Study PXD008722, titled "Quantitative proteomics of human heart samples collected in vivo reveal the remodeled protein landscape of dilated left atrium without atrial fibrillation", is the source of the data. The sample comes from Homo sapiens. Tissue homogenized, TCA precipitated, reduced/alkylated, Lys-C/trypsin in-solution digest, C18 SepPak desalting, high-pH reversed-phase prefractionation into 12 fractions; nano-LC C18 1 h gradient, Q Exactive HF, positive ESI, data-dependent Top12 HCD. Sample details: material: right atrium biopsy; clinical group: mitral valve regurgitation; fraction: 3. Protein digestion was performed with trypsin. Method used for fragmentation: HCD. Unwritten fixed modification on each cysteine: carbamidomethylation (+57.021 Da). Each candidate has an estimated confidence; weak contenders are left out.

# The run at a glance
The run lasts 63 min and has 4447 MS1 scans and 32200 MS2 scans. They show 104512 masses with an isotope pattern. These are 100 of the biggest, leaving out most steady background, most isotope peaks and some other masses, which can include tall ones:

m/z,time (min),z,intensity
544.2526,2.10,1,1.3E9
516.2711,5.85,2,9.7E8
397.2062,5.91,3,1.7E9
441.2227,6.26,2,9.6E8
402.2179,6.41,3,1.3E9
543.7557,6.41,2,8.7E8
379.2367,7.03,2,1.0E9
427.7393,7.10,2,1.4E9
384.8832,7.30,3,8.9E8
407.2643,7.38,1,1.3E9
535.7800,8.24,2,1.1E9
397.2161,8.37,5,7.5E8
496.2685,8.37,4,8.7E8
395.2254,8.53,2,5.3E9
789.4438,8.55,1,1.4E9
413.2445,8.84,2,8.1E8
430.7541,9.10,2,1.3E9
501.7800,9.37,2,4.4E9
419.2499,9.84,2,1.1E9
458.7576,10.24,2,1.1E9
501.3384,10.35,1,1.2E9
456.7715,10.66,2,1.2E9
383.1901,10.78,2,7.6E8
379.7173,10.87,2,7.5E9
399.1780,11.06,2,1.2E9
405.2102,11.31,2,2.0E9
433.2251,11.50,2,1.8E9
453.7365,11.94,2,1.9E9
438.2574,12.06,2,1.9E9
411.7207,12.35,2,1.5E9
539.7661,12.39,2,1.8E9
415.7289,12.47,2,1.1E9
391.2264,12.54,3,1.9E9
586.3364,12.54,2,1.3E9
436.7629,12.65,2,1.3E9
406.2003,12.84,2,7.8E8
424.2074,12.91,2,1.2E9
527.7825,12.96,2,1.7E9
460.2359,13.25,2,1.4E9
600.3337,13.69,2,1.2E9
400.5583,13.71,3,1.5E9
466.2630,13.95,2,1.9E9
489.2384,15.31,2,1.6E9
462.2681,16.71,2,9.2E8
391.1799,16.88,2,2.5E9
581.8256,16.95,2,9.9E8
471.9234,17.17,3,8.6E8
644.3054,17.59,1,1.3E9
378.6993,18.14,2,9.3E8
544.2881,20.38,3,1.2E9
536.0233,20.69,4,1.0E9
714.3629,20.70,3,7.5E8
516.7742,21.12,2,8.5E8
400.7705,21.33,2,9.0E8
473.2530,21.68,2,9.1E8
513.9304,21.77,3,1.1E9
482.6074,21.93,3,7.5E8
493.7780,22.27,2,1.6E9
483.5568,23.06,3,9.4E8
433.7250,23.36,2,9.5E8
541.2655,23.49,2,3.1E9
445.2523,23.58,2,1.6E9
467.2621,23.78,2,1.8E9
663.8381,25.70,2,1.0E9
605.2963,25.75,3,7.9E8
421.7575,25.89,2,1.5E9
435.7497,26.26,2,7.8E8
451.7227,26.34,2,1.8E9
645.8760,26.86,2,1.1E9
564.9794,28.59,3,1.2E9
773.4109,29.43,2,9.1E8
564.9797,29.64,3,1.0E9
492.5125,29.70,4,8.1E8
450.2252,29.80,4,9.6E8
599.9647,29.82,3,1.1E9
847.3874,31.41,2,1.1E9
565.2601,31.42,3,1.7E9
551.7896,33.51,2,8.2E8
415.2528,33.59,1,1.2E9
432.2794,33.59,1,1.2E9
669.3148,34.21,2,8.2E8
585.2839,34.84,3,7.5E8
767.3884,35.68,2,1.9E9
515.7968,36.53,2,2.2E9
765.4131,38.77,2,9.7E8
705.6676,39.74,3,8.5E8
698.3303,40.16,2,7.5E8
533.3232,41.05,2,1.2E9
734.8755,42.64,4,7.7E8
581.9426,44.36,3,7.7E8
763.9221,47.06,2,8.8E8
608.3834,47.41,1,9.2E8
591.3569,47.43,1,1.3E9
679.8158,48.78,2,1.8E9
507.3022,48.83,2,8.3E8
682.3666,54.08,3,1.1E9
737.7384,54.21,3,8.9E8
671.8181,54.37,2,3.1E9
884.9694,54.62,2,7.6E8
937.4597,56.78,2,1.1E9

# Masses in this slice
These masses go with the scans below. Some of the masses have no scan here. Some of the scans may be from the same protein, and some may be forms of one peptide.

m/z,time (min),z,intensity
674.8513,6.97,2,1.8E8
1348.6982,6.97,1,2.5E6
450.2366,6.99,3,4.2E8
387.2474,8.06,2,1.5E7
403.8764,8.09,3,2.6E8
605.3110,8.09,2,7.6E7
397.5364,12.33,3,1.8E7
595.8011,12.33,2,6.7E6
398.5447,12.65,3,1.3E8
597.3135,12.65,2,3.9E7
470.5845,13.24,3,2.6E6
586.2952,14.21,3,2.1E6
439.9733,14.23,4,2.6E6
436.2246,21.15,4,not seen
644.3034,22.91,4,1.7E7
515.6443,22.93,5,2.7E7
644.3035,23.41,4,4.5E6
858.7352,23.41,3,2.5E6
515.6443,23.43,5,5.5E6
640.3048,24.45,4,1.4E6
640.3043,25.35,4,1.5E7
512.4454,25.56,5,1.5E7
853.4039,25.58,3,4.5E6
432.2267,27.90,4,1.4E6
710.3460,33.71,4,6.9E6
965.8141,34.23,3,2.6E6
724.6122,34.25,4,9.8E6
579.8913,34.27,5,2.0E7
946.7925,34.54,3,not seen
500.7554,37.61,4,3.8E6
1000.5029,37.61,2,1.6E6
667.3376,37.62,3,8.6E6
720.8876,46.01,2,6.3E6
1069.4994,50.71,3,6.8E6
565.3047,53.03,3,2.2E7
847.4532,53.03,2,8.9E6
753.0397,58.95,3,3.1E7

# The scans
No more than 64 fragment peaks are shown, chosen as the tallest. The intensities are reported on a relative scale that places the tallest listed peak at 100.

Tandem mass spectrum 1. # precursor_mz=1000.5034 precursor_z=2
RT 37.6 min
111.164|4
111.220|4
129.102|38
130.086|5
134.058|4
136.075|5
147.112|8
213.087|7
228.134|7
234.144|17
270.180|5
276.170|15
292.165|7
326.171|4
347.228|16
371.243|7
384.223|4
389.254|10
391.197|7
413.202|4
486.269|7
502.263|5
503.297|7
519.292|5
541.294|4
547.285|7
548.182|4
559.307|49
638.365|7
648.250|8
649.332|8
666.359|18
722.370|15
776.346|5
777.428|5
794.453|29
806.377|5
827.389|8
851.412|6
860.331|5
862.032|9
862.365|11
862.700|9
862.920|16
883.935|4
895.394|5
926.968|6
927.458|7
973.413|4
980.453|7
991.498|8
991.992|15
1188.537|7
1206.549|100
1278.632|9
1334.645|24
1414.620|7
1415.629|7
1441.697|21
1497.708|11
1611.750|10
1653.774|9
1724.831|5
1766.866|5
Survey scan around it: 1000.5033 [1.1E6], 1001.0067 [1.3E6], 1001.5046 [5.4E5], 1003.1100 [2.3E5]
Proposed sequence: FKLNYKPEEEYPDLSK
Confidence: 99%
Fragment matches:
129.102,y1-18
130.086,y1-17
136.075,Y immonium
147.112,y1
213.087,internal-PD
228.134,internal-LN
234.144,y2
276.170,b2
292.165,internal-YK
326.171,internal-PDL
347.228,y3
371.243,b3-18
389.254,b3
391.197,internal-LNY
413.202,internal-PDLS
486.269,b4-17
502.263,b8-17^2
503.297,b4
519.292,internal-KLNY
541.294,y5-18
559.307,y5
638.365,a5
648.250,internal-PEEEY
649.332,b5-17
666.359,b5
722.370,y6
777.428,b6-17
794.453,b6
806.377,y13^2
827.389,b13^2
851.412,y7
862.920,y14^2
883.935,b14^2
926.968,y15^2
980.453,y8
991.498,precursor-18^2
991.992,precursor-17^2
1188.537,y10-18
1206.549,y10
1278.632,b10
1334.645,y11
1441.697,b11
1497.708,y12
1611.750,y13
1653.774,b13
1724.831,y14
1766.866,b14

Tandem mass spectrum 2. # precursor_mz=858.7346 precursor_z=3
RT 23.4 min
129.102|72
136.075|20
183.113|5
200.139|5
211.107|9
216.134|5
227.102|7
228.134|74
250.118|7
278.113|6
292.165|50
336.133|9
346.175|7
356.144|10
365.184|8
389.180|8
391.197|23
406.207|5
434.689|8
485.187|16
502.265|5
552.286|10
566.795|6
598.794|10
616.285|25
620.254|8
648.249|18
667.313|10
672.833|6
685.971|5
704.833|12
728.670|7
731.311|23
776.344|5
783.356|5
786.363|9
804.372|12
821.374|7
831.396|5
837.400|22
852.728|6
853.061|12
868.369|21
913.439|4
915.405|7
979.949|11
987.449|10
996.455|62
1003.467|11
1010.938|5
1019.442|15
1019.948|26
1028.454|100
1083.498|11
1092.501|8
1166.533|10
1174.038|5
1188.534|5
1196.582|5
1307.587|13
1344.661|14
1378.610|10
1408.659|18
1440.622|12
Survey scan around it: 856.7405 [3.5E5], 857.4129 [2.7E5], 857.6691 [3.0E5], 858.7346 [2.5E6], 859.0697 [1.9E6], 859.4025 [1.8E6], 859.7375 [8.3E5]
Proposed sequence: LNYKPEEEYPDLSKHN(deam)NHM(ox)AK
Confidence: 95%
Fragment matches:
129.102,y1-18
136.075,Y immonium
200.139,a2
211.107,b2-17
216.134,internal-SK
227.102,internal-PE
228.134,b2
250.118,internal-NY-28
278.113,internal-NY
292.165,internal-YK
356.144,internal-PEE
365.184,y3
391.197,b3
406.207,internal-NYK
434.689,y7^2
485.187,internal-PEEE
502.265,b4-17
552.286,y5-64
566.795,y10-64^2
598.794,y10^2
616.285,y5
648.249,internal-PEEEY
667.313,y6-64
672.833,y12-64^2
704.833,y12^2
728.670,y18^3
731.311,y6
786.363,y13^2
804.372,y7-64
837.400,precursor-64^3
852.728,precursor-18^3
853.061,precursor-17^3
868.369,y7
913.439,b15-18^2
915.405,y15^2
979.949,b16^2
996.455,y8
1003.467,b8
1019.442,y17-18^2
1019.948,y17-17^2
1028.454,y17^2
1083.498,y9
1092.501,y18^2
1166.533,b9
1174.038,y19^2
1196.582,y10
1344.661,y12-64
1378.610,b11
1408.659,y12

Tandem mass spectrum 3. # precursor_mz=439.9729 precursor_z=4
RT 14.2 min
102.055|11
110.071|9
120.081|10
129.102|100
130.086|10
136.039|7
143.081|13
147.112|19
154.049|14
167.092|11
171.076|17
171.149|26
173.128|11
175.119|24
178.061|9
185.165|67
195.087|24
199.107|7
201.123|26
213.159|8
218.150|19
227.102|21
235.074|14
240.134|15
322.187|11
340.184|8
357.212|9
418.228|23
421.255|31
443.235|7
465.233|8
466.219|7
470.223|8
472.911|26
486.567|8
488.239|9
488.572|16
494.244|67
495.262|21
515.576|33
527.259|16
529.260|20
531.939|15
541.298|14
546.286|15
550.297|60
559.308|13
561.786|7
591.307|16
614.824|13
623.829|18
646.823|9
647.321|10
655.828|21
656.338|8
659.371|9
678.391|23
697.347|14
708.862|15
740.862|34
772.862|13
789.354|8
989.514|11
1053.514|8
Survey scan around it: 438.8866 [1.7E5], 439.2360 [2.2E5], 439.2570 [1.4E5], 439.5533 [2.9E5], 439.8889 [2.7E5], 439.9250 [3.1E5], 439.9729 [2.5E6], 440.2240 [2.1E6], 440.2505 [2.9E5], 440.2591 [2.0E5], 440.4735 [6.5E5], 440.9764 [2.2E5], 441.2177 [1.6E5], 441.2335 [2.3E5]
Proposed sequence: VISM(ox)EKGGNM(ox)KEVFR
Confidence: 99%
Fragment matches:
102.055,E immonium
120.081,F immonium
175.119,y1
185.165,a2
213.159,b2
322.187,y2
357.212,internal-KEV
421.255,y3
486.567,y12^3
495.262,y9-64^2
515.576,y13^3
527.259,y9^2
550.297,y4
559.308,y10-64^2
591.307,y10^2
623.829,y11-64^2
646.823,y11-18^2
647.321,y11-17^2
655.828,y11^2
678.391,y5
740.862,y13-64^2
772.862,y13^2
989.514,y9-64
1053.514,y9

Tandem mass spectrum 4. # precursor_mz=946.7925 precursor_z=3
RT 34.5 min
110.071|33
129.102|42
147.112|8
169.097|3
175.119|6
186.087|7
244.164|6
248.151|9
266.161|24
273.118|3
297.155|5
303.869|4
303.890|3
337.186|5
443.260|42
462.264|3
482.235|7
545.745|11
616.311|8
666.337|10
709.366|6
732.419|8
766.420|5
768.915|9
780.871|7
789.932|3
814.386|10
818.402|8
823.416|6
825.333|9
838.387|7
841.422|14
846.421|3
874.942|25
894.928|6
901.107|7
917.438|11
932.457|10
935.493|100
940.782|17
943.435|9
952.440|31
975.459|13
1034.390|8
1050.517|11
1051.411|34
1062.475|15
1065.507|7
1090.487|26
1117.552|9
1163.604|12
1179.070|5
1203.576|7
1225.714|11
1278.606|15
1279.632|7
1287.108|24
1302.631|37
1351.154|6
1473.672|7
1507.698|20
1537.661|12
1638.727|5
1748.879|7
Proposed sequence: HKTDLNHEN(deam)LKGGDDLDPNYVLSSR
Confidence: 99%
Fragment matches:
110.071,H immonium
175.119,y1
248.151,b2-18
266.161,b2
462.264,y4
482.235,b4
545.745,b9^2
666.337,b11^2
709.366,b6
780.871,b14^2
818.402,y15^2
838.387,b15^2
846.421,b7
874.942,y16^2
894.928,b16^2
901.107,y24^3
932.457,y17^2
935.493,y8
940.782,precursor-18^3
943.435,b17-18^2
952.440,b17^2
975.459,b8
1050.517,y9
1065.507,y19^2
1090.487,b9
1163.604,y10
1179.070,y21^2
1203.576,b10
1278.606,y23-17^2
1287.108,y23^2
1351.154,y24^2
1507.698,y14
1748.879,y16

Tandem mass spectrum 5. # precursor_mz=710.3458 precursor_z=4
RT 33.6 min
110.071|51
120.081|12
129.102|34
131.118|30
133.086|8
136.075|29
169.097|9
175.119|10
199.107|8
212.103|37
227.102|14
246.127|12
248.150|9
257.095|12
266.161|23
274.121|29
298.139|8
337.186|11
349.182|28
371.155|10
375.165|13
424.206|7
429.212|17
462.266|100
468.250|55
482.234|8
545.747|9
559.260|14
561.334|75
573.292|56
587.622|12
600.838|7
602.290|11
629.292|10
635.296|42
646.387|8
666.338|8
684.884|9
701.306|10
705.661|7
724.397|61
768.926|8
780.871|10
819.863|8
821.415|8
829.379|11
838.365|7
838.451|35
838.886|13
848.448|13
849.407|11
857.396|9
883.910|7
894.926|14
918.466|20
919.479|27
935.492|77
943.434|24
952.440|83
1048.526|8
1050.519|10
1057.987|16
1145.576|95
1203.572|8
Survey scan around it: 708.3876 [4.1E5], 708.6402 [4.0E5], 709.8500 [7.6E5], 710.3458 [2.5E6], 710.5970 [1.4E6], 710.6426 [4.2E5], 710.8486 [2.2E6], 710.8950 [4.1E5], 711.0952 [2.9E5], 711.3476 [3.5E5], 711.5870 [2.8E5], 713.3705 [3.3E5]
The same neutral mass as scan 4, at another charge. A modification may sit on another residue here, which would move the fragments between the two sites. Shared peaks include that scan's b11^2, b14^2, b16^2, b17^2, y1, y4, y8 and y9.
Proposed sequence: HKTDLN(deam)HENLKGGDDLDPNYVLSSR
Confidence: 80%
Could also be: HKTDLNHEN(deam)LKGGDDLDPNYVLSSR, probability 15%
Fragment matches (top candidate):
110.071,H immonium
136.075,Y immonium
175.119,y1
212.103,internal-PN
248.150,b2-18
266.161,b2
349.182,y3
375.165,internal-PNY
424.206,b7^2
462.266,y4
468.250,y8^2
482.234,b4
545.747,b9^2
559.260,b15^3
561.334,y5
602.290,b10^2
635.296,b17^3
666.338,b11^2
705.661,b19^3
724.397,y6
780.871,b14^2
821.415,y7-17
894.926,b16^2
918.466,y8-17
935.492,y8
943.434,b17-18^2
952.440,b17^2
1050.519,y9
1057.987,b19^2
1203.572,b10

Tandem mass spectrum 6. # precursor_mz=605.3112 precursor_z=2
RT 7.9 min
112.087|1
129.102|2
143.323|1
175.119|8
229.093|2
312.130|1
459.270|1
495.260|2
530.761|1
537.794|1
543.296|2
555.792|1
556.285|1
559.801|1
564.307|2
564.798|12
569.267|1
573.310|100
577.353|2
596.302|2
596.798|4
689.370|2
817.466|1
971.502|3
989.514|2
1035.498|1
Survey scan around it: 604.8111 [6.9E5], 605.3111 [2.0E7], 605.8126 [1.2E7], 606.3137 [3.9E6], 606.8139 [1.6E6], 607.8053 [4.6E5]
Proposed sequence: GGNM(ox)KEVFRR
Confidence: 90%
Fragment matches:
112.087,R-17 immonium
175.119,y1
229.093,b3
312.130,b4-64
569.267,b6-64
573.310,precursor-64^2
577.353,y4
596.302,precursor-18^2
596.798,precursor-17^2
689.370,y5-17
817.466,y6-17
971.502,b9-64
1035.498,b9

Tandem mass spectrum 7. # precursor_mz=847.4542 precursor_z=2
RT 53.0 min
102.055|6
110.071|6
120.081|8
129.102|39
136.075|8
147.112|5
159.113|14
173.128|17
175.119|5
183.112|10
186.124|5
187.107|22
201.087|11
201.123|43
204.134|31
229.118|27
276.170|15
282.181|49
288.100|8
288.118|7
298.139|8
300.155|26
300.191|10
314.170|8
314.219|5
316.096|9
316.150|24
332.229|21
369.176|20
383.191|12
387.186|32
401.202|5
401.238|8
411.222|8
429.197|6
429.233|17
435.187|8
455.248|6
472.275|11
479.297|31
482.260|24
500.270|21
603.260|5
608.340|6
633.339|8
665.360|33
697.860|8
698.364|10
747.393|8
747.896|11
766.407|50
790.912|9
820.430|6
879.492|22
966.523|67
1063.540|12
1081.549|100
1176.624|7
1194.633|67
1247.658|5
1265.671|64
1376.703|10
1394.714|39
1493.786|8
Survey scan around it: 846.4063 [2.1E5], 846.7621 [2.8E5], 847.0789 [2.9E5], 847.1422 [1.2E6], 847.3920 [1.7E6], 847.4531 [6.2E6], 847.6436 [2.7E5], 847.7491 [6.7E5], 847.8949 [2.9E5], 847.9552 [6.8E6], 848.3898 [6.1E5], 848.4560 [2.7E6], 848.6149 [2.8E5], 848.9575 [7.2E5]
Proposed sequence: LSVEALN(deam)SLTGEFKGK
Confidence: 99%
Fragment matches:
102.055,E immonium
120.081,F immonium
129.102,y1-18
147.112,y1
173.128,a2
183.112,b2-18
186.124,y2-18
187.107,y2-17
201.087,internal-EA
201.123,b2
204.134,y2
229.118,internal-VE
276.170,internal-FK
282.181,b3-18
288.118,internal-TGE
298.139,internal-SVE-18
300.155,internal-VEA
300.191,b3
314.170,internal-EAL
314.219,y3-18
316.150,internal-SVE
332.229,y3
387.186,internal-SVEA
401.202,internal-LTGE
401.238,a4
411.222,b4-18
429.197,internal-EALN(deam)
429.233,b4
435.187,internal-TGEF
472.275,a5
479.297,y4
482.260,b5-18
500.270,b5
608.340,y5
633.339,y12^2
665.360,y6
697.860,y13^2
698.364,y13^2+i
747.393,y14^2
747.896,y14^2+i
766.407,y7
790.912,y15^2
879.492,y8
966.523,y9
1063.540,y10-18
1081.549,y10
1176.624,y11-18
1194.633,y11
1247.658,y12-18
1265.671,y12
1376.703,y13-18
1394.714,y13
1493.786,y14

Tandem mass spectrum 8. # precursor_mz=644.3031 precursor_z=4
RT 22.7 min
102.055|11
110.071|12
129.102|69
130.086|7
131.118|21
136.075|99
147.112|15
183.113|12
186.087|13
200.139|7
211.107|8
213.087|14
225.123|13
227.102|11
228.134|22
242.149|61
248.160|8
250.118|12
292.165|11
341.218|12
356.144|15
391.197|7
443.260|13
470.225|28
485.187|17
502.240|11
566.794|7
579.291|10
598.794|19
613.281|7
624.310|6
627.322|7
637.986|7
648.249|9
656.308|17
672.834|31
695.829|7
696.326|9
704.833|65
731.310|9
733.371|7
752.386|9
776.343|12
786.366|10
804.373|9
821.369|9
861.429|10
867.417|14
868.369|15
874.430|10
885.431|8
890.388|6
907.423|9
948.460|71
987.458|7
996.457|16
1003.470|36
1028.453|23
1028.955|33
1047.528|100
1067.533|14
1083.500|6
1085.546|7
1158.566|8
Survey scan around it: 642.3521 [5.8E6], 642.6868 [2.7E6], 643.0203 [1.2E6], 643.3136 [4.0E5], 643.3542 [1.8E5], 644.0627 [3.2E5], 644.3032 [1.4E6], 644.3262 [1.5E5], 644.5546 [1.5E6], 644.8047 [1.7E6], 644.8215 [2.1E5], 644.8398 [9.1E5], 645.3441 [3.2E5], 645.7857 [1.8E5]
Same neutral mass as scan 2, in a different charge state. A modification may sit on another residue here, which would move the fragments between the two sites. Recurring here: that scan's y6, y7, y8, y9, y10^2, y12^2, y13^2 and y17^2.
Proposed sequence: LNYKPEEEYPDLSKHNN(deam)HM(ox)AK
Confidence: 55%
Could also be: LNYKPEEEYPDLSKHN(deam)NHM(ox)AK, probability 40%
Fragment matches (top candidate):
102.055,E immonium
110.071,H immonium
129.102,y1-18
130.086,y1-17
136.075,Y immonium
147.112,y1
200.139,a2
211.107,b2-17
228.134,b2
356.144,internal-PEE
391.197,b3
470.225,y12^3
485.187,internal-PEEE
502.240,y4
566.794,y10-64^2
598.794,y10^2
624.310,y11-64^2
648.249,internal-PEEEY
656.308,y11^2
672.834,y12-64^2
695.829,y12-18^2
696.326,y12-17^2
704.833,y12^2
731.310,y6
786.366,y13^2
804.373,y7-64
868.369,y7
874.430,b7
996.457,y8
1003.470,b8
1028.453,y17^2
1028.955,y17^2+i
1083.500,y9

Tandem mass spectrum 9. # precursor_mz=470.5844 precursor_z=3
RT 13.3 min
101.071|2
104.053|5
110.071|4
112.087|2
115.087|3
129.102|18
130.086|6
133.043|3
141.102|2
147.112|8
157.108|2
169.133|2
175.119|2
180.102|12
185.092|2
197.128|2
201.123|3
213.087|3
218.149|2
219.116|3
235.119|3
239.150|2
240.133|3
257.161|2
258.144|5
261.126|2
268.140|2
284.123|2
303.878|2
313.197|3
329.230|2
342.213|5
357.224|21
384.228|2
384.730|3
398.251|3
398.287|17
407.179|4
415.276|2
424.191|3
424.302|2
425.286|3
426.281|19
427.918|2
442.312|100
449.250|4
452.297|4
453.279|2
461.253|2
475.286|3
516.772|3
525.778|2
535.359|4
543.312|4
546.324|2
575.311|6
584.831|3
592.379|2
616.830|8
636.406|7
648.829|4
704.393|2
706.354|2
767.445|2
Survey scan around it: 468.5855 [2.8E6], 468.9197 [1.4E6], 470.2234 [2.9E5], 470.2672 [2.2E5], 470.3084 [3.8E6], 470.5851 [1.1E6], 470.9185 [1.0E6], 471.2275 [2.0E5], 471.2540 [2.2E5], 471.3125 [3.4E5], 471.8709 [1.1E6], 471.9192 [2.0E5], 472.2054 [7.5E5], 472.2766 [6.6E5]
Proposed sequence: LM(ox)VEM(ox)EKKLEK
Confidence: 90%
Fragment matches:
104.053,M immonium
129.102,y1-18
130.086,y1-17
147.112,y1
197.128,b2-64
258.144,y2-18
261.126,b2
449.250,precursor-64^3
461.253,y7^2
516.772,y8-18^2
525.778,y8^2
543.312,y9-64^2
575.311,y9^2
616.830,y10-64^2
648.829,y10^2

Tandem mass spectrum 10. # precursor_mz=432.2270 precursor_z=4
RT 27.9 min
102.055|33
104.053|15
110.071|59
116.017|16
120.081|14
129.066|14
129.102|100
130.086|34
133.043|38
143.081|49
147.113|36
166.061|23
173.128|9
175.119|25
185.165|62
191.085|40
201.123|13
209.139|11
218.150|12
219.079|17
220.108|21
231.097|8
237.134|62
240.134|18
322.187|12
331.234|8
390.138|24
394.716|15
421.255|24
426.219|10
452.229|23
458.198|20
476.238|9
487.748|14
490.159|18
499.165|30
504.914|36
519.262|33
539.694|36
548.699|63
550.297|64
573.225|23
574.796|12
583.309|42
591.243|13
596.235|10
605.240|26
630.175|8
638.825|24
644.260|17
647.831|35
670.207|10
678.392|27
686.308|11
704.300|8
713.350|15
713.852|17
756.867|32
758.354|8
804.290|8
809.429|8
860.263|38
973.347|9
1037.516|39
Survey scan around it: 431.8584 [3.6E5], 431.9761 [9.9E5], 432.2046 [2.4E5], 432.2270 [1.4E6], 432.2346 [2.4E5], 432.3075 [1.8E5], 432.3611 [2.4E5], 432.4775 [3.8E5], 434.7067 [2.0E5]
Proposed sequence: VISMEKGGNMKEVFR via the M+1 peak
Confidence: 99%
Fragment matches:
102.055,E immonium
104.053,M immonium
120.081,F immonium
175.119,y1
185.165,a2
322.187,y2
421.255,y3
504.914,y13^3
519.262,y9^2
550.297,y4
574.796,y10-17^2
583.309,y10^2
638.825,y11-18^2
647.831,y11^2
678.392,y5
713.350,y12^2
713.852,y12^2+i
756.867,y13^2
809.429,y6
1037.516,y9

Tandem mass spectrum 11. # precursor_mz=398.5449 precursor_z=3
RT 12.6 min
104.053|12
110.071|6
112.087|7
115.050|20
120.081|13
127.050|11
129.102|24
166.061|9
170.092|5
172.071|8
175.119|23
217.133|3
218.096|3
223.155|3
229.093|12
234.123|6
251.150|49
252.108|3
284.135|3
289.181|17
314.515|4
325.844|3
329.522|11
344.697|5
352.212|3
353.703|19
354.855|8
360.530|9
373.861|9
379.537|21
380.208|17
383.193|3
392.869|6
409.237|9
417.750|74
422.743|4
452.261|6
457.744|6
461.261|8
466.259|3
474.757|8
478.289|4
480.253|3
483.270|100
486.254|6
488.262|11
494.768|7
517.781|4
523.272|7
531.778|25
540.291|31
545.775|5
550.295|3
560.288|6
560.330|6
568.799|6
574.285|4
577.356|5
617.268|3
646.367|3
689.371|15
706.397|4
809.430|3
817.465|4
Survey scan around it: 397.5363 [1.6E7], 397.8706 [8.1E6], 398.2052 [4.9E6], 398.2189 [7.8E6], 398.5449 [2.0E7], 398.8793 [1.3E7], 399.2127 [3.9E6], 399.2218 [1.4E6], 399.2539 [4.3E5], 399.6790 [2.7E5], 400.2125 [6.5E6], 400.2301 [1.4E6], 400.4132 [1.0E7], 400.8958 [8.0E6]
Compared with scan 6, the neutral mass is about 15.99 Da lighter. Shared peaks include that scan's b3, y1 and y4.
Proposed sequence: GGNMKEVFRR
Confidence: 99%
Fragment matches:
104.053,M immonium
112.087,R-17 immonium
115.050,b2
120.081,F immonium
172.071,internal-GN
175.119,y1
229.093,b3
289.181,y4^2
344.697,y5-18^2
353.703,y5^2
360.530,y8^3
379.537,y9^3
392.869,precursor-17^3
409.237,y6-17^2
417.750,y6^2
461.261,y3-17
474.757,y7-17^2
478.289,y3
483.270,y7^2
531.778,y8-17^2
540.291,y8^2
560.288,y9-17^2
560.330,y4-17
568.799,y9^2
577.356,y4
617.268,b6
689.371,y5-17
706.397,y5
817.465,y6-17

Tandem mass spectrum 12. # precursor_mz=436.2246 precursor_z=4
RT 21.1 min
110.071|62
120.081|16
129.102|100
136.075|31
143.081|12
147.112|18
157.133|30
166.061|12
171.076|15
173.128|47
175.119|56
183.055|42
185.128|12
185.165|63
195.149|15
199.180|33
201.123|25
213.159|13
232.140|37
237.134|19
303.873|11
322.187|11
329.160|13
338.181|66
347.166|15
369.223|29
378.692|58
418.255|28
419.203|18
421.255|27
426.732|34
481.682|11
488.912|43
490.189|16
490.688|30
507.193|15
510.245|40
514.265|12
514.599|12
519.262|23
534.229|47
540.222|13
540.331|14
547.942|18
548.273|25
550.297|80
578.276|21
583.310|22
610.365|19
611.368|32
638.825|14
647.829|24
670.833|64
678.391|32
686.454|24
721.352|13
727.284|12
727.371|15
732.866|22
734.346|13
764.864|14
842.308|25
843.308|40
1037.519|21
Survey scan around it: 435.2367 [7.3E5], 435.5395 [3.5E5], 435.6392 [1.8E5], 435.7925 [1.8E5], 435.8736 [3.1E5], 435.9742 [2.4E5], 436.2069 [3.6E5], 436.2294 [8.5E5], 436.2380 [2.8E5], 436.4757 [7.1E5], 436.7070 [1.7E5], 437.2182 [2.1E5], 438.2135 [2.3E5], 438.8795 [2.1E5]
Proposed sequence: VISM(ox)EKGGNMKEVFR via the M+1 peak
Confidence: 99%
Fragment matches:
120.081,F immonium
175.119,y1
185.165,a2
195.149,b2-18
213.159,b2
322.187,y2
421.255,y3
510.245,y13^3
519.262,y9^2
547.942,y14^3
548.273,y14^3+i
550.297,y4
583.310,y10^2
638.825,y11-18^2
647.829,y11^2
678.391,y5
721.352,y12^2
732.866,y13-64^2
764.864,y13^2
1037.519,y9

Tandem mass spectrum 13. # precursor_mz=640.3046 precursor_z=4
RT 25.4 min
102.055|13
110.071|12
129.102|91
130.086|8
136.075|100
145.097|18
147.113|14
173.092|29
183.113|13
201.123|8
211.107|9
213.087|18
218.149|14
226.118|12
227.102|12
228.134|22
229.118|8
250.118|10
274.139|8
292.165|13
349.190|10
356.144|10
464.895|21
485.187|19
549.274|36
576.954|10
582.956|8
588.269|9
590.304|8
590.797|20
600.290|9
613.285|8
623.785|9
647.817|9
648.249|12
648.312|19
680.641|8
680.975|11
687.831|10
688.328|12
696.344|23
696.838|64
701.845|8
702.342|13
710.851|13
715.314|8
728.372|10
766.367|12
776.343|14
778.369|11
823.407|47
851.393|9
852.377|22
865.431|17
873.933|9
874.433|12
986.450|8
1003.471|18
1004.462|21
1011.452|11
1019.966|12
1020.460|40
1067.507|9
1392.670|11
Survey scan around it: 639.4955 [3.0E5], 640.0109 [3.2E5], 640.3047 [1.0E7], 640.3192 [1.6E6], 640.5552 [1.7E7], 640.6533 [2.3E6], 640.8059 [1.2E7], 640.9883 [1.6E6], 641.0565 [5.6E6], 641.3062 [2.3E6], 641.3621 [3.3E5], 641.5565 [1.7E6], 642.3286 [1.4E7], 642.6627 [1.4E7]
Compared with scan 2, the neutral mass is about 15.99 Da lighter. Recurring here: that scan's b2 and b8. Moved by the same mass: that scan's y3 to 349.190, y5 to 600.290, y6 to 715.314, y7 to 852.377, y9 to 1067.507.
Proposed sequence: LNYKPEEEYPDLSKHN(deam)NHMAK
Confidence: 95%
Could also be: LNYKPEEEYPDLSKHNN(deam)HMAK, probability 5%
Fragment matches (top candidate):
102.055,E immonium
110.071,H immonium
129.102,y1-18
130.086,y1-17
136.075,Y immonium
147.113,y1
201.123,y2-17
211.107,b2-17
213.087,internal-PD
218.149,y2
227.102,internal-PE
228.134,b2
229.118,internal-DL
292.165,internal-YK
349.190,y3
356.144,internal-PEE
464.895,y12^3
485.187,internal-PEEE
590.797,y10^2
600.290,y5
623.785,b10-17^2
648.249,internal-PEEEY
648.312,y11^2
680.641,y17^3
680.975,y17^3+i
687.831,y12-18^2
688.328,y12-17^2
696.838,y12^2
715.314,y6
778.369,y13^2
852.377,y7
874.433,b7
986.450,b8-17
1003.471,b8
1011.452,y17-18^2
1020.460,y17^2
1067.507,y9
1392.670,y12

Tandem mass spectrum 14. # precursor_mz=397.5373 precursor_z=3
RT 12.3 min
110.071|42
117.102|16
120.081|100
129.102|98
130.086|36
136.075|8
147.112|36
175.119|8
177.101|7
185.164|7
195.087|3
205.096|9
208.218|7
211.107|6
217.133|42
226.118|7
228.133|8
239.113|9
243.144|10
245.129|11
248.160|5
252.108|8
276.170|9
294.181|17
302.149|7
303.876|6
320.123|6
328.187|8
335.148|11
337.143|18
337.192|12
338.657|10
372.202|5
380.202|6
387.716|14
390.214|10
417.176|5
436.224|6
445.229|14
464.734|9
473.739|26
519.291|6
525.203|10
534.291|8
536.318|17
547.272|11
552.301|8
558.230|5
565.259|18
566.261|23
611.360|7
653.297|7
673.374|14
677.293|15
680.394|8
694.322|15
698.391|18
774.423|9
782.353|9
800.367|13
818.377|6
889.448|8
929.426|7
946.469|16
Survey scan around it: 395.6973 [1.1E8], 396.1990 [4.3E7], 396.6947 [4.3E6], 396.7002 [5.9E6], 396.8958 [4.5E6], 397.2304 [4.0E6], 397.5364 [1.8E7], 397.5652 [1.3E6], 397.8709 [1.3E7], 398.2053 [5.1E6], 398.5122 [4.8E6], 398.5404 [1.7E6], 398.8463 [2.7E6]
Proposed sequence: PFGN(deam)THNKFK
Confidence: 99%
Fragment matches:
110.071,H immonium
120.081,F immonium
129.102,y1-18
130.086,y1-17
147.112,y1
177.101,internal-FG-28
205.096,internal-FG
217.133,a2
239.113,internal-TH
243.144,internal-NK
245.129,b2
252.108,internal-HN
276.170,y2-18
294.181,y2
302.149,b3
320.123,internal-FGN(deam)
337.192,y5^2
380.202,internal-HNK
387.716,y6^2
390.214,internal-NKF
417.176,b4
436.224,y7-18^2
445.229,y7^2
464.734,y8-18^2
473.739,y8^2
519.291,y4-17
536.318,y4
547.272,y9^2
673.374,y5
774.423,y6
889.448,y7
946.469,y8

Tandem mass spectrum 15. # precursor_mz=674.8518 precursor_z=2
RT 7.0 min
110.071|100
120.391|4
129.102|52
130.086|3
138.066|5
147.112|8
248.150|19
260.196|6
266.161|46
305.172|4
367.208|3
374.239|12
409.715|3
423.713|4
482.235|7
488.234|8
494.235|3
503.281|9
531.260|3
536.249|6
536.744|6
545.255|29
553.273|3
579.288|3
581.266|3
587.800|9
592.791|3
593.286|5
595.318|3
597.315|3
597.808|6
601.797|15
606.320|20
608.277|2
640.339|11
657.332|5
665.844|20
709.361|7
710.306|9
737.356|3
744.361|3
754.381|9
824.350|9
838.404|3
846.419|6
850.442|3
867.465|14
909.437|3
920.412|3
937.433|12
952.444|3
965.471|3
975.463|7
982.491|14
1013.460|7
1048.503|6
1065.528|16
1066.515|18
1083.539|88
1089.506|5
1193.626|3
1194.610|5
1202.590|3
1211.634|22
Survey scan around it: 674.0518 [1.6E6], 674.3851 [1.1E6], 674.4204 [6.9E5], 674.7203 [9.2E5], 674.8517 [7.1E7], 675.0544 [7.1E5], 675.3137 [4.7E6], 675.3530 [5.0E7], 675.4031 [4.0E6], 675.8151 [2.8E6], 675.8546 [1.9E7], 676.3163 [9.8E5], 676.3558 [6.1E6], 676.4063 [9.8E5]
Relative to scan 4, the neutral mass is about 1489.67 Da lighter. The peaks in common include scan 4's b2, b4, b6, b7 and b8. Shifted by that mass, divided by the ion's charge: scan 4's y24^2 to 606.320 (y10^2 here).
Proposed sequence: HKTDLNHENLK
Confidence: 99%
Fragment matches:
110.071,H immonium
129.102,y1-18
130.086,y1-17
147.112,y1
248.150,b2-18
260.196,y2
266.161,b2
367.208,b3
374.239,y3
423.713,b7^2
482.235,b4
488.234,b8^2
494.235,internal-LNHE
503.281,y4
536.249,b9-18^2
536.744,b9-17^2
545.255,b9^2
592.791,b10-18^2
593.286,b10-17^2
595.318,b5
597.315,y10-18^2
597.808,y10-17^2
601.797,b10^2
606.320,y10^2
640.339,y5
665.844,precursor-18^2
709.361,b6
737.356,y6-17
754.381,y6
846.419,b7
850.442,y7-17
867.465,y7
965.471,y8-17
975.463,b8
982.491,y8
1065.528,y9-18
1066.515,y9-17
1083.539,y9
1089.506,b9
1193.626,y10-18
1194.610,y10-17
1202.590,b10
1211.634,y10

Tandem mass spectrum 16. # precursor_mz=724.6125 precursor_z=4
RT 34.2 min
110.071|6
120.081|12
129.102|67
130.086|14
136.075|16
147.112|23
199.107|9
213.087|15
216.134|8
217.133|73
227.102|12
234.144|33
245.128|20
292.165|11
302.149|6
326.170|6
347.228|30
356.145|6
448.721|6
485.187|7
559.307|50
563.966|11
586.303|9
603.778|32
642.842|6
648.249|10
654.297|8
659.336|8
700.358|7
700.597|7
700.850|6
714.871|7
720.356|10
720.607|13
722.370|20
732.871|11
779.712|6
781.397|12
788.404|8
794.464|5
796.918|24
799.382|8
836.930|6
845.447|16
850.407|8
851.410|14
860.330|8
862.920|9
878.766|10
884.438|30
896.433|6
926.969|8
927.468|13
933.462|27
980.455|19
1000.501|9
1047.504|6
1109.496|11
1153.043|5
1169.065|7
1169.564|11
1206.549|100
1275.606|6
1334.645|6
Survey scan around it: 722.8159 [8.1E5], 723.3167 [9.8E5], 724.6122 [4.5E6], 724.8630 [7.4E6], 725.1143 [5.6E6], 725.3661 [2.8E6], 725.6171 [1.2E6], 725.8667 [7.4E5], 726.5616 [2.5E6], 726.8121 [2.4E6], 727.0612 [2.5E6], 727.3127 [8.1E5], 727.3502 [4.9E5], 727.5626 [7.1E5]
Compared with scan 1, this peptide measures about 895.43 Da heavier. Recurring here: scan 1's y5, y6, y7, y8, y10, y11, y14^2 and y15^2.
Proposed sequence: PFGNTHNKFKLNYKPEEEYPDLSK
Confidence: 99%
Fragment matches:
110.071,H immonium
120.081,F immonium
129.102,y1-18
130.086,y1-17
136.075,Y immonium
147.112,y1
199.107,internal-PE-28
213.087,internal-PD
216.134,y2-18
217.133,a2
227.102,internal-PE
234.144,y2
245.128,b2
292.165,internal-YK
302.149,b3
326.170,internal-PDL
347.228,y3
356.145,internal-PEE
448.721,b8^2
485.187,internal-PEEE
559.307,y5
563.966,b14^3
586.303,b10^2
603.778,y10^2
642.842,b11^2
648.249,internal-PEEEY
654.297,b6
720.356,precursor-17^4
720.607,precursor-17^4+i
722.370,y6
779.712,b19^3
781.397,b13^2
836.930,b14-17^2
845.447,b14^2
850.407,b21^3
851.410,y7
862.920,y14^2
884.438,y22^3
896.433,b8
926.969,y15^2
927.468,y15^2+i
933.462,y23^3
980.455,y8
1000.501,y16^2
1109.496,y9
1169.065,b19^2
1169.564,b19^2+i
1206.549,y10
1334.645,y11

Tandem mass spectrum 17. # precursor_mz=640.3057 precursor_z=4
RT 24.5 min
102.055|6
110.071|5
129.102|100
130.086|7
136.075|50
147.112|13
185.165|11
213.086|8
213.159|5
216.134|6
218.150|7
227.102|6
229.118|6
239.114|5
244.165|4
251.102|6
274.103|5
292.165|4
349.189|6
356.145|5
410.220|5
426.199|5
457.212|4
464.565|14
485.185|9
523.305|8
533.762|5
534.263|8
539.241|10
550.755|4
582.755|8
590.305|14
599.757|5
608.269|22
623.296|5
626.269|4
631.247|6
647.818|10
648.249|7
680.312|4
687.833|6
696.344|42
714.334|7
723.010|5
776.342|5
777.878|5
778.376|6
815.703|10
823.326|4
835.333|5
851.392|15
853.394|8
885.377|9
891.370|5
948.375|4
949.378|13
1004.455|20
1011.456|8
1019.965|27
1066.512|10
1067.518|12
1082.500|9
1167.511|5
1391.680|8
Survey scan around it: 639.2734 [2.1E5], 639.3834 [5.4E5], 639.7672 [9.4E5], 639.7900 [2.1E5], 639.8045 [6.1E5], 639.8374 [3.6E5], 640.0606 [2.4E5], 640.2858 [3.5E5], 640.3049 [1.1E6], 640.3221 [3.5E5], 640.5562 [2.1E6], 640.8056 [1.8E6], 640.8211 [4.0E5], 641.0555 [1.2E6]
Same precursor as scan 13. A modification may sit on another residue here, which would move the fragments between the two sites. Shared peaks include scan 13's y1, y2 and y3.
Proposed sequence: LN(deam)YKPEEEYPDLSKHNNHMAK
Confidence: 98%
Fragment matches:
102.055,E immonium
110.071,H immonium
129.102,y1-18
130.086,y1-17
136.075,Y immonium
147.112,y1
213.086,internal-PD
216.134,internal-SK
218.150,y2
227.102,internal-PE
229.118,b2
292.165,internal-YK
349.189,y3
356.145,internal-PEE
426.199,y7^2
464.565,y12^3
485.185,internal-PEEE
533.762,y9^2
590.305,y10^2
647.818,y11^2
648.249,internal-PEEEY
680.312,y17^3
687.833,y12-17^2
696.344,y12^2
714.334,y6
723.010,y18^3
777.878,y13^2
778.376,y13^2+i
815.703,y20^3
851.392,y7
1004.455,b8
1011.456,y17-17^2
1019.965,y17^2
1066.512,y9
1067.518,y9+i
1167.511,b9
1391.680,y12

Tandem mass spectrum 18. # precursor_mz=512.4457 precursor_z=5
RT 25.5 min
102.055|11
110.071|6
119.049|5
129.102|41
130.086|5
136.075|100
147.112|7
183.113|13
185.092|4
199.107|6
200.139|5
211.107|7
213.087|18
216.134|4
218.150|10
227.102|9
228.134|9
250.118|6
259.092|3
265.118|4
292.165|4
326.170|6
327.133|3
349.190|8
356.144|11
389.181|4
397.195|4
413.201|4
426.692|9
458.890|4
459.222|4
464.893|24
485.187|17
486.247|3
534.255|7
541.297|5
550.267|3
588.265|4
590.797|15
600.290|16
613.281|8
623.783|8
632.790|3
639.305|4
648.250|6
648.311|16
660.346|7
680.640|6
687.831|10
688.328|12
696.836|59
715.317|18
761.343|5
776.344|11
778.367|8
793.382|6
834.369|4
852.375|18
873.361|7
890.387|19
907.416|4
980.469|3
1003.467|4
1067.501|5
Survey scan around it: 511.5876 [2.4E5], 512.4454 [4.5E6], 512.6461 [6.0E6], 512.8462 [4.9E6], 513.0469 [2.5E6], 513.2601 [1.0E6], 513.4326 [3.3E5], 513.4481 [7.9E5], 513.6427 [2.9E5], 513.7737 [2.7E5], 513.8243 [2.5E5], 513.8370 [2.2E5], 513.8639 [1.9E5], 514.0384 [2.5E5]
The same neutral mass as scan 17, at another charge. A modification may sit on another residue here, which would move the fragments between the two sites. Recurring here: scan 17's y1, y2 and y3.
Proposed sequence: LNYKPEEEYPDLSKHN(deam)NHMAK
Confidence: 95%
Could also be: LNYKPEEEYPDLSKHNN(deam)HMAK, probability 5%
Fragment matches (top candidate):
102.055,E immonium
110.071,H immonium
129.102,y1-18
130.086,y1-17
136.075,Y immonium
147.112,y1
185.092,internal-PD-28
199.107,internal-PE-28
200.139,a2
211.107,b2-17
213.087,internal-PD
216.134,internal-SK
218.150,y2
227.102,internal-PE
228.134,b2
259.092,internal-EE
292.165,internal-YK
326.170,internal-PDL
349.190,y3
356.144,internal-PEE
413.201,internal-PDLS
426.692,y7^2
464.893,y12^3
485.187,internal-PEEE
486.247,y4
534.255,y9^2
541.297,internal-PDLSK
590.797,y10^2
600.290,y5
623.783,b10-17^2
639.305,y11-18^2
648.250,internal-PEEEY
648.311,y11^2
680.640,y17^3
687.831,y12-18^2
688.328,y12-17^2
696.836,y12^2
715.317,y6
778.367,y13^2
834.369,y14-17^2
852.375,y7
907.416,y15^2
980.469,y8
1003.467,b8
1067.501,y9

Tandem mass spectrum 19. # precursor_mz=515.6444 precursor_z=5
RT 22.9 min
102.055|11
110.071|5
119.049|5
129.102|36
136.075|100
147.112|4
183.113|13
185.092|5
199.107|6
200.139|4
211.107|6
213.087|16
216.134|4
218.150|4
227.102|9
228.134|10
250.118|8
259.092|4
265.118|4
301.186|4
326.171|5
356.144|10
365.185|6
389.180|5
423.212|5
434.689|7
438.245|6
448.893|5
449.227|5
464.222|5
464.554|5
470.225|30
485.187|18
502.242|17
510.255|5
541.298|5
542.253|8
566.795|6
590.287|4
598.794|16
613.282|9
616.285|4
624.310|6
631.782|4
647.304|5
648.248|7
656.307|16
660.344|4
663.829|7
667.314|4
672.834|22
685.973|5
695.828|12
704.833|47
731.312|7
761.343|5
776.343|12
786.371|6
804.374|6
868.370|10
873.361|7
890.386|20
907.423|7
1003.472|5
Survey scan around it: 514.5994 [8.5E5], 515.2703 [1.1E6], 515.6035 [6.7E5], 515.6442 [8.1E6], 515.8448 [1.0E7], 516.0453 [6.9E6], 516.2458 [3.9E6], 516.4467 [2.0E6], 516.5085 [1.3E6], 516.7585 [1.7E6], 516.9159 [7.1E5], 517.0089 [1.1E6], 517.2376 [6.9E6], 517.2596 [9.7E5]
Same neutral mass as scan 2, at another charge. The peaks in common include that scan's y3, y5, y6, y7, y7^2, y10^2, y12^2 and y13^2.
Proposed sequence: LNYKPEEEYPDLSKHN(deam)NHM(ox)AK
Confidence: 80%
Could also be: LNYKPEEEYPDLSKHNN(deam)HM(ox)AK, probability 20%
Fragment matches (top candidate):
102.055,E immonium
110.071,H immonium
129.102,y1-18
136.075,Y immonium
147.112,y1
185.092,internal-PD-28
199.107,internal-PE-28
200.139,a2
211.107,b2-17
213.087,internal-PD
216.134,internal-SK
218.150,y2
227.102,internal-PE
228.134,b2
259.092,internal-EE
301.186,y3-64
326.171,internal-PDL
356.144,internal-PEE
365.185,y3
434.689,y7^2
438.245,y4-64
470.225,y12^3
485.187,internal-PEEE
502.242,y4
510.255,y9-64^2
541.298,internal-PDLSK
542.253,y9^2
566.795,y10-64^2
598.794,y10^2
616.285,y5
624.310,y11-64^2
647.304,y11-18^2
648.248,internal-PEEEY
656.307,y11^2
667.314,y6-64
672.834,y12-64^2
685.973,y17^3
695.828,y12-18^2
704.833,y12^2
731.312,y6
786.371,y13^2
804.374,y7-64
868.370,y7
1003.472,b8

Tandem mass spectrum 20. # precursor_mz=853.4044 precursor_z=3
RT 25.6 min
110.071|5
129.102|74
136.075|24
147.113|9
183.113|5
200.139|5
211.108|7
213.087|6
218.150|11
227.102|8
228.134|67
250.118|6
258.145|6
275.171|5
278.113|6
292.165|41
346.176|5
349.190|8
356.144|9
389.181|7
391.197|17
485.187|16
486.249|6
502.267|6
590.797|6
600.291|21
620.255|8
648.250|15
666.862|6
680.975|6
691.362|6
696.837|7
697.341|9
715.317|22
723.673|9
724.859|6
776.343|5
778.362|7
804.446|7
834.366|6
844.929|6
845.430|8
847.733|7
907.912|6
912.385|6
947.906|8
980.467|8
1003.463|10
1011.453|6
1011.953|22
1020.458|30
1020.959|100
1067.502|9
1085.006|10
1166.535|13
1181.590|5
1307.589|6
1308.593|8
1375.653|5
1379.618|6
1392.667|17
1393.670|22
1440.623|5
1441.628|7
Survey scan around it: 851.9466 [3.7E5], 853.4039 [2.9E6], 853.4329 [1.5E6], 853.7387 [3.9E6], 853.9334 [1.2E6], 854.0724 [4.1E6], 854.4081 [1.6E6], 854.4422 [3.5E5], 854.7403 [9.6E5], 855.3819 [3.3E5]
Same neutral mass as scan 18, at another charge and at about the same time. Shared peaks include that scan's y4, y5, y6, y8, y9, y10^2, y12^2 and y13^2.
Proposed sequence: LNYKPEEEYPDLSKHN(deam)NHMAK
Confidence: 95%
Fragment matches:
110.071,H immonium
129.102,y1-18
136.075,Y immonium
147.113,y1
200.139,a2
211.108,b2-17
213.087,internal-PD
218.150,y2
227.102,internal-PE
228.134,b2
250.118,internal-NY-28
278.113,internal-NY
292.165,internal-YK
349.190,y3
356.144,internal-PEE
391.197,b3
485.187,internal-PEEE
486.249,y4
502.267,b4-17
590.797,y10^2
600.291,y5
648.250,internal-PEEEY
696.837,y12^2
697.341,y12^2+i
715.317,y6
778.362,y13^2
847.733,precursor-17^3
980.467,y8
1003.463,b8
1011.453,y17-18^2
1011.953,y17-17^2
1020.458,y17^2
1067.502,y9
1166.535,b9
1392.667,y12
1393.670,y12+i

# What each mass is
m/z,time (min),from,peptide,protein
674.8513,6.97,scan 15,HKTDLNHENLK,CKM
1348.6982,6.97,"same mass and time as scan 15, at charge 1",HKTDLNHENLK,CKM
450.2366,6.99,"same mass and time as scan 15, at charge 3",HKTDLNHENLK,CKM
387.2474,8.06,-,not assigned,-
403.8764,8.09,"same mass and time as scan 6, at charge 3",GGNM(ox)KEVFRR,CKM
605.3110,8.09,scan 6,GGNM(ox)KEVFRR,CKM
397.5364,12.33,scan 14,PFGN(deam)THNKFK,CKM
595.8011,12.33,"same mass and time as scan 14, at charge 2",PFGN(deam)THNKFK,CKM
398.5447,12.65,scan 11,GGNMKEVFRR,CKM
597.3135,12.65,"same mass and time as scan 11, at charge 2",GGNMKEVFRR,CKM
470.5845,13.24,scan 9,LM(ox)VEM(ox)EKKLEK,CKM
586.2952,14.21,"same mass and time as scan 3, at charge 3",VISM(ox)EKGGNM(ox)KEVFR,CKM
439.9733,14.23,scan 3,VISM(ox)EKGGNM(ox)KEVFR,CKM
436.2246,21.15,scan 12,VISM(ox)EKGGNMKEVFR via the M+1 peak,CKM
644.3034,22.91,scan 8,LNYKPEEEYPDLSKHNN(deam)HM(ox)AK (site uncertain),CKM
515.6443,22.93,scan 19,LNYKPEEEYPDLSKHN(deam)NHM(ox)AK (site uncertain),CKM
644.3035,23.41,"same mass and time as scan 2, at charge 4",LNYKPEEEYPDLSKHN(deam)NHM(ox)AK,CKM
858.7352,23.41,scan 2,LNYKPEEEYPDLSKHN(deam)NHM(ox)AK,CKM
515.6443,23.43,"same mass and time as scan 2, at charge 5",LNYKPEEEYPDLSKHN(deam)NHM(ox)AK,CKM
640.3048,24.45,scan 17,LN(deam)YKPEEEYPDLSKHNNHMAK,CKM
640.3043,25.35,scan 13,LNYKPEEEYPDLSKHN(deam)NHMAK (site uncertain),CKM
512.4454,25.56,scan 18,LNYKPEEEYPDLSKHN(deam)NHMAK (site uncertain),CKM
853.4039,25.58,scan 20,LNYKPEEEYPDLSKHN(deam)NHMAK,CKM
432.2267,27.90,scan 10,VISMEKGGNMKEVFR via the M+1 peak,CKM
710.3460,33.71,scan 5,HKTDLN(deam)HENLKGGDDLDPNYVLSSR (site uncertain),CKM
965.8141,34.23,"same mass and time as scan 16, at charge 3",PFGNTHNKFKLNYKPEEEYPDLSK,CKM
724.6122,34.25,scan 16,PFGNTHNKFKLNYKPEEEYPDLSK,CKM
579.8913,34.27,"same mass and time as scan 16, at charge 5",PFGNTHNKFKLNYKPEEEYPDLSK,CKM
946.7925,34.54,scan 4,HKTDLNHEN(deam)LKGGDDLDPNYVLSSR,CKM
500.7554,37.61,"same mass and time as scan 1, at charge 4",FKLNYKPEEEYPDLSK,CKM
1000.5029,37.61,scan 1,FKLNYKPEEEYPDLSK,CKM
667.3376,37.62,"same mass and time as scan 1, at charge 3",FKLNYKPEEEYPDLSK,CKM
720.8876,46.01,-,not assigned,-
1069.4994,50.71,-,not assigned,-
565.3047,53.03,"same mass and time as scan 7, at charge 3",LSVEALN(deam)SLTGEFKGK,CKM
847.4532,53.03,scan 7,LSVEALN(deam)SLTGEFKGK,CKM
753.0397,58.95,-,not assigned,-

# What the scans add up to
- Scans 1, 2, 3, 4, 5, 6, 7, 8, 9, 10, 11, 12, 13, 14, 15, 16, 17, 18, 19 and 20: 10 peptides of Creatine kinase M-type (CKM, P06732). These scans cover residues 2-32, 106-130, 157-172, 237-252 and 359-369 of its 381 residues.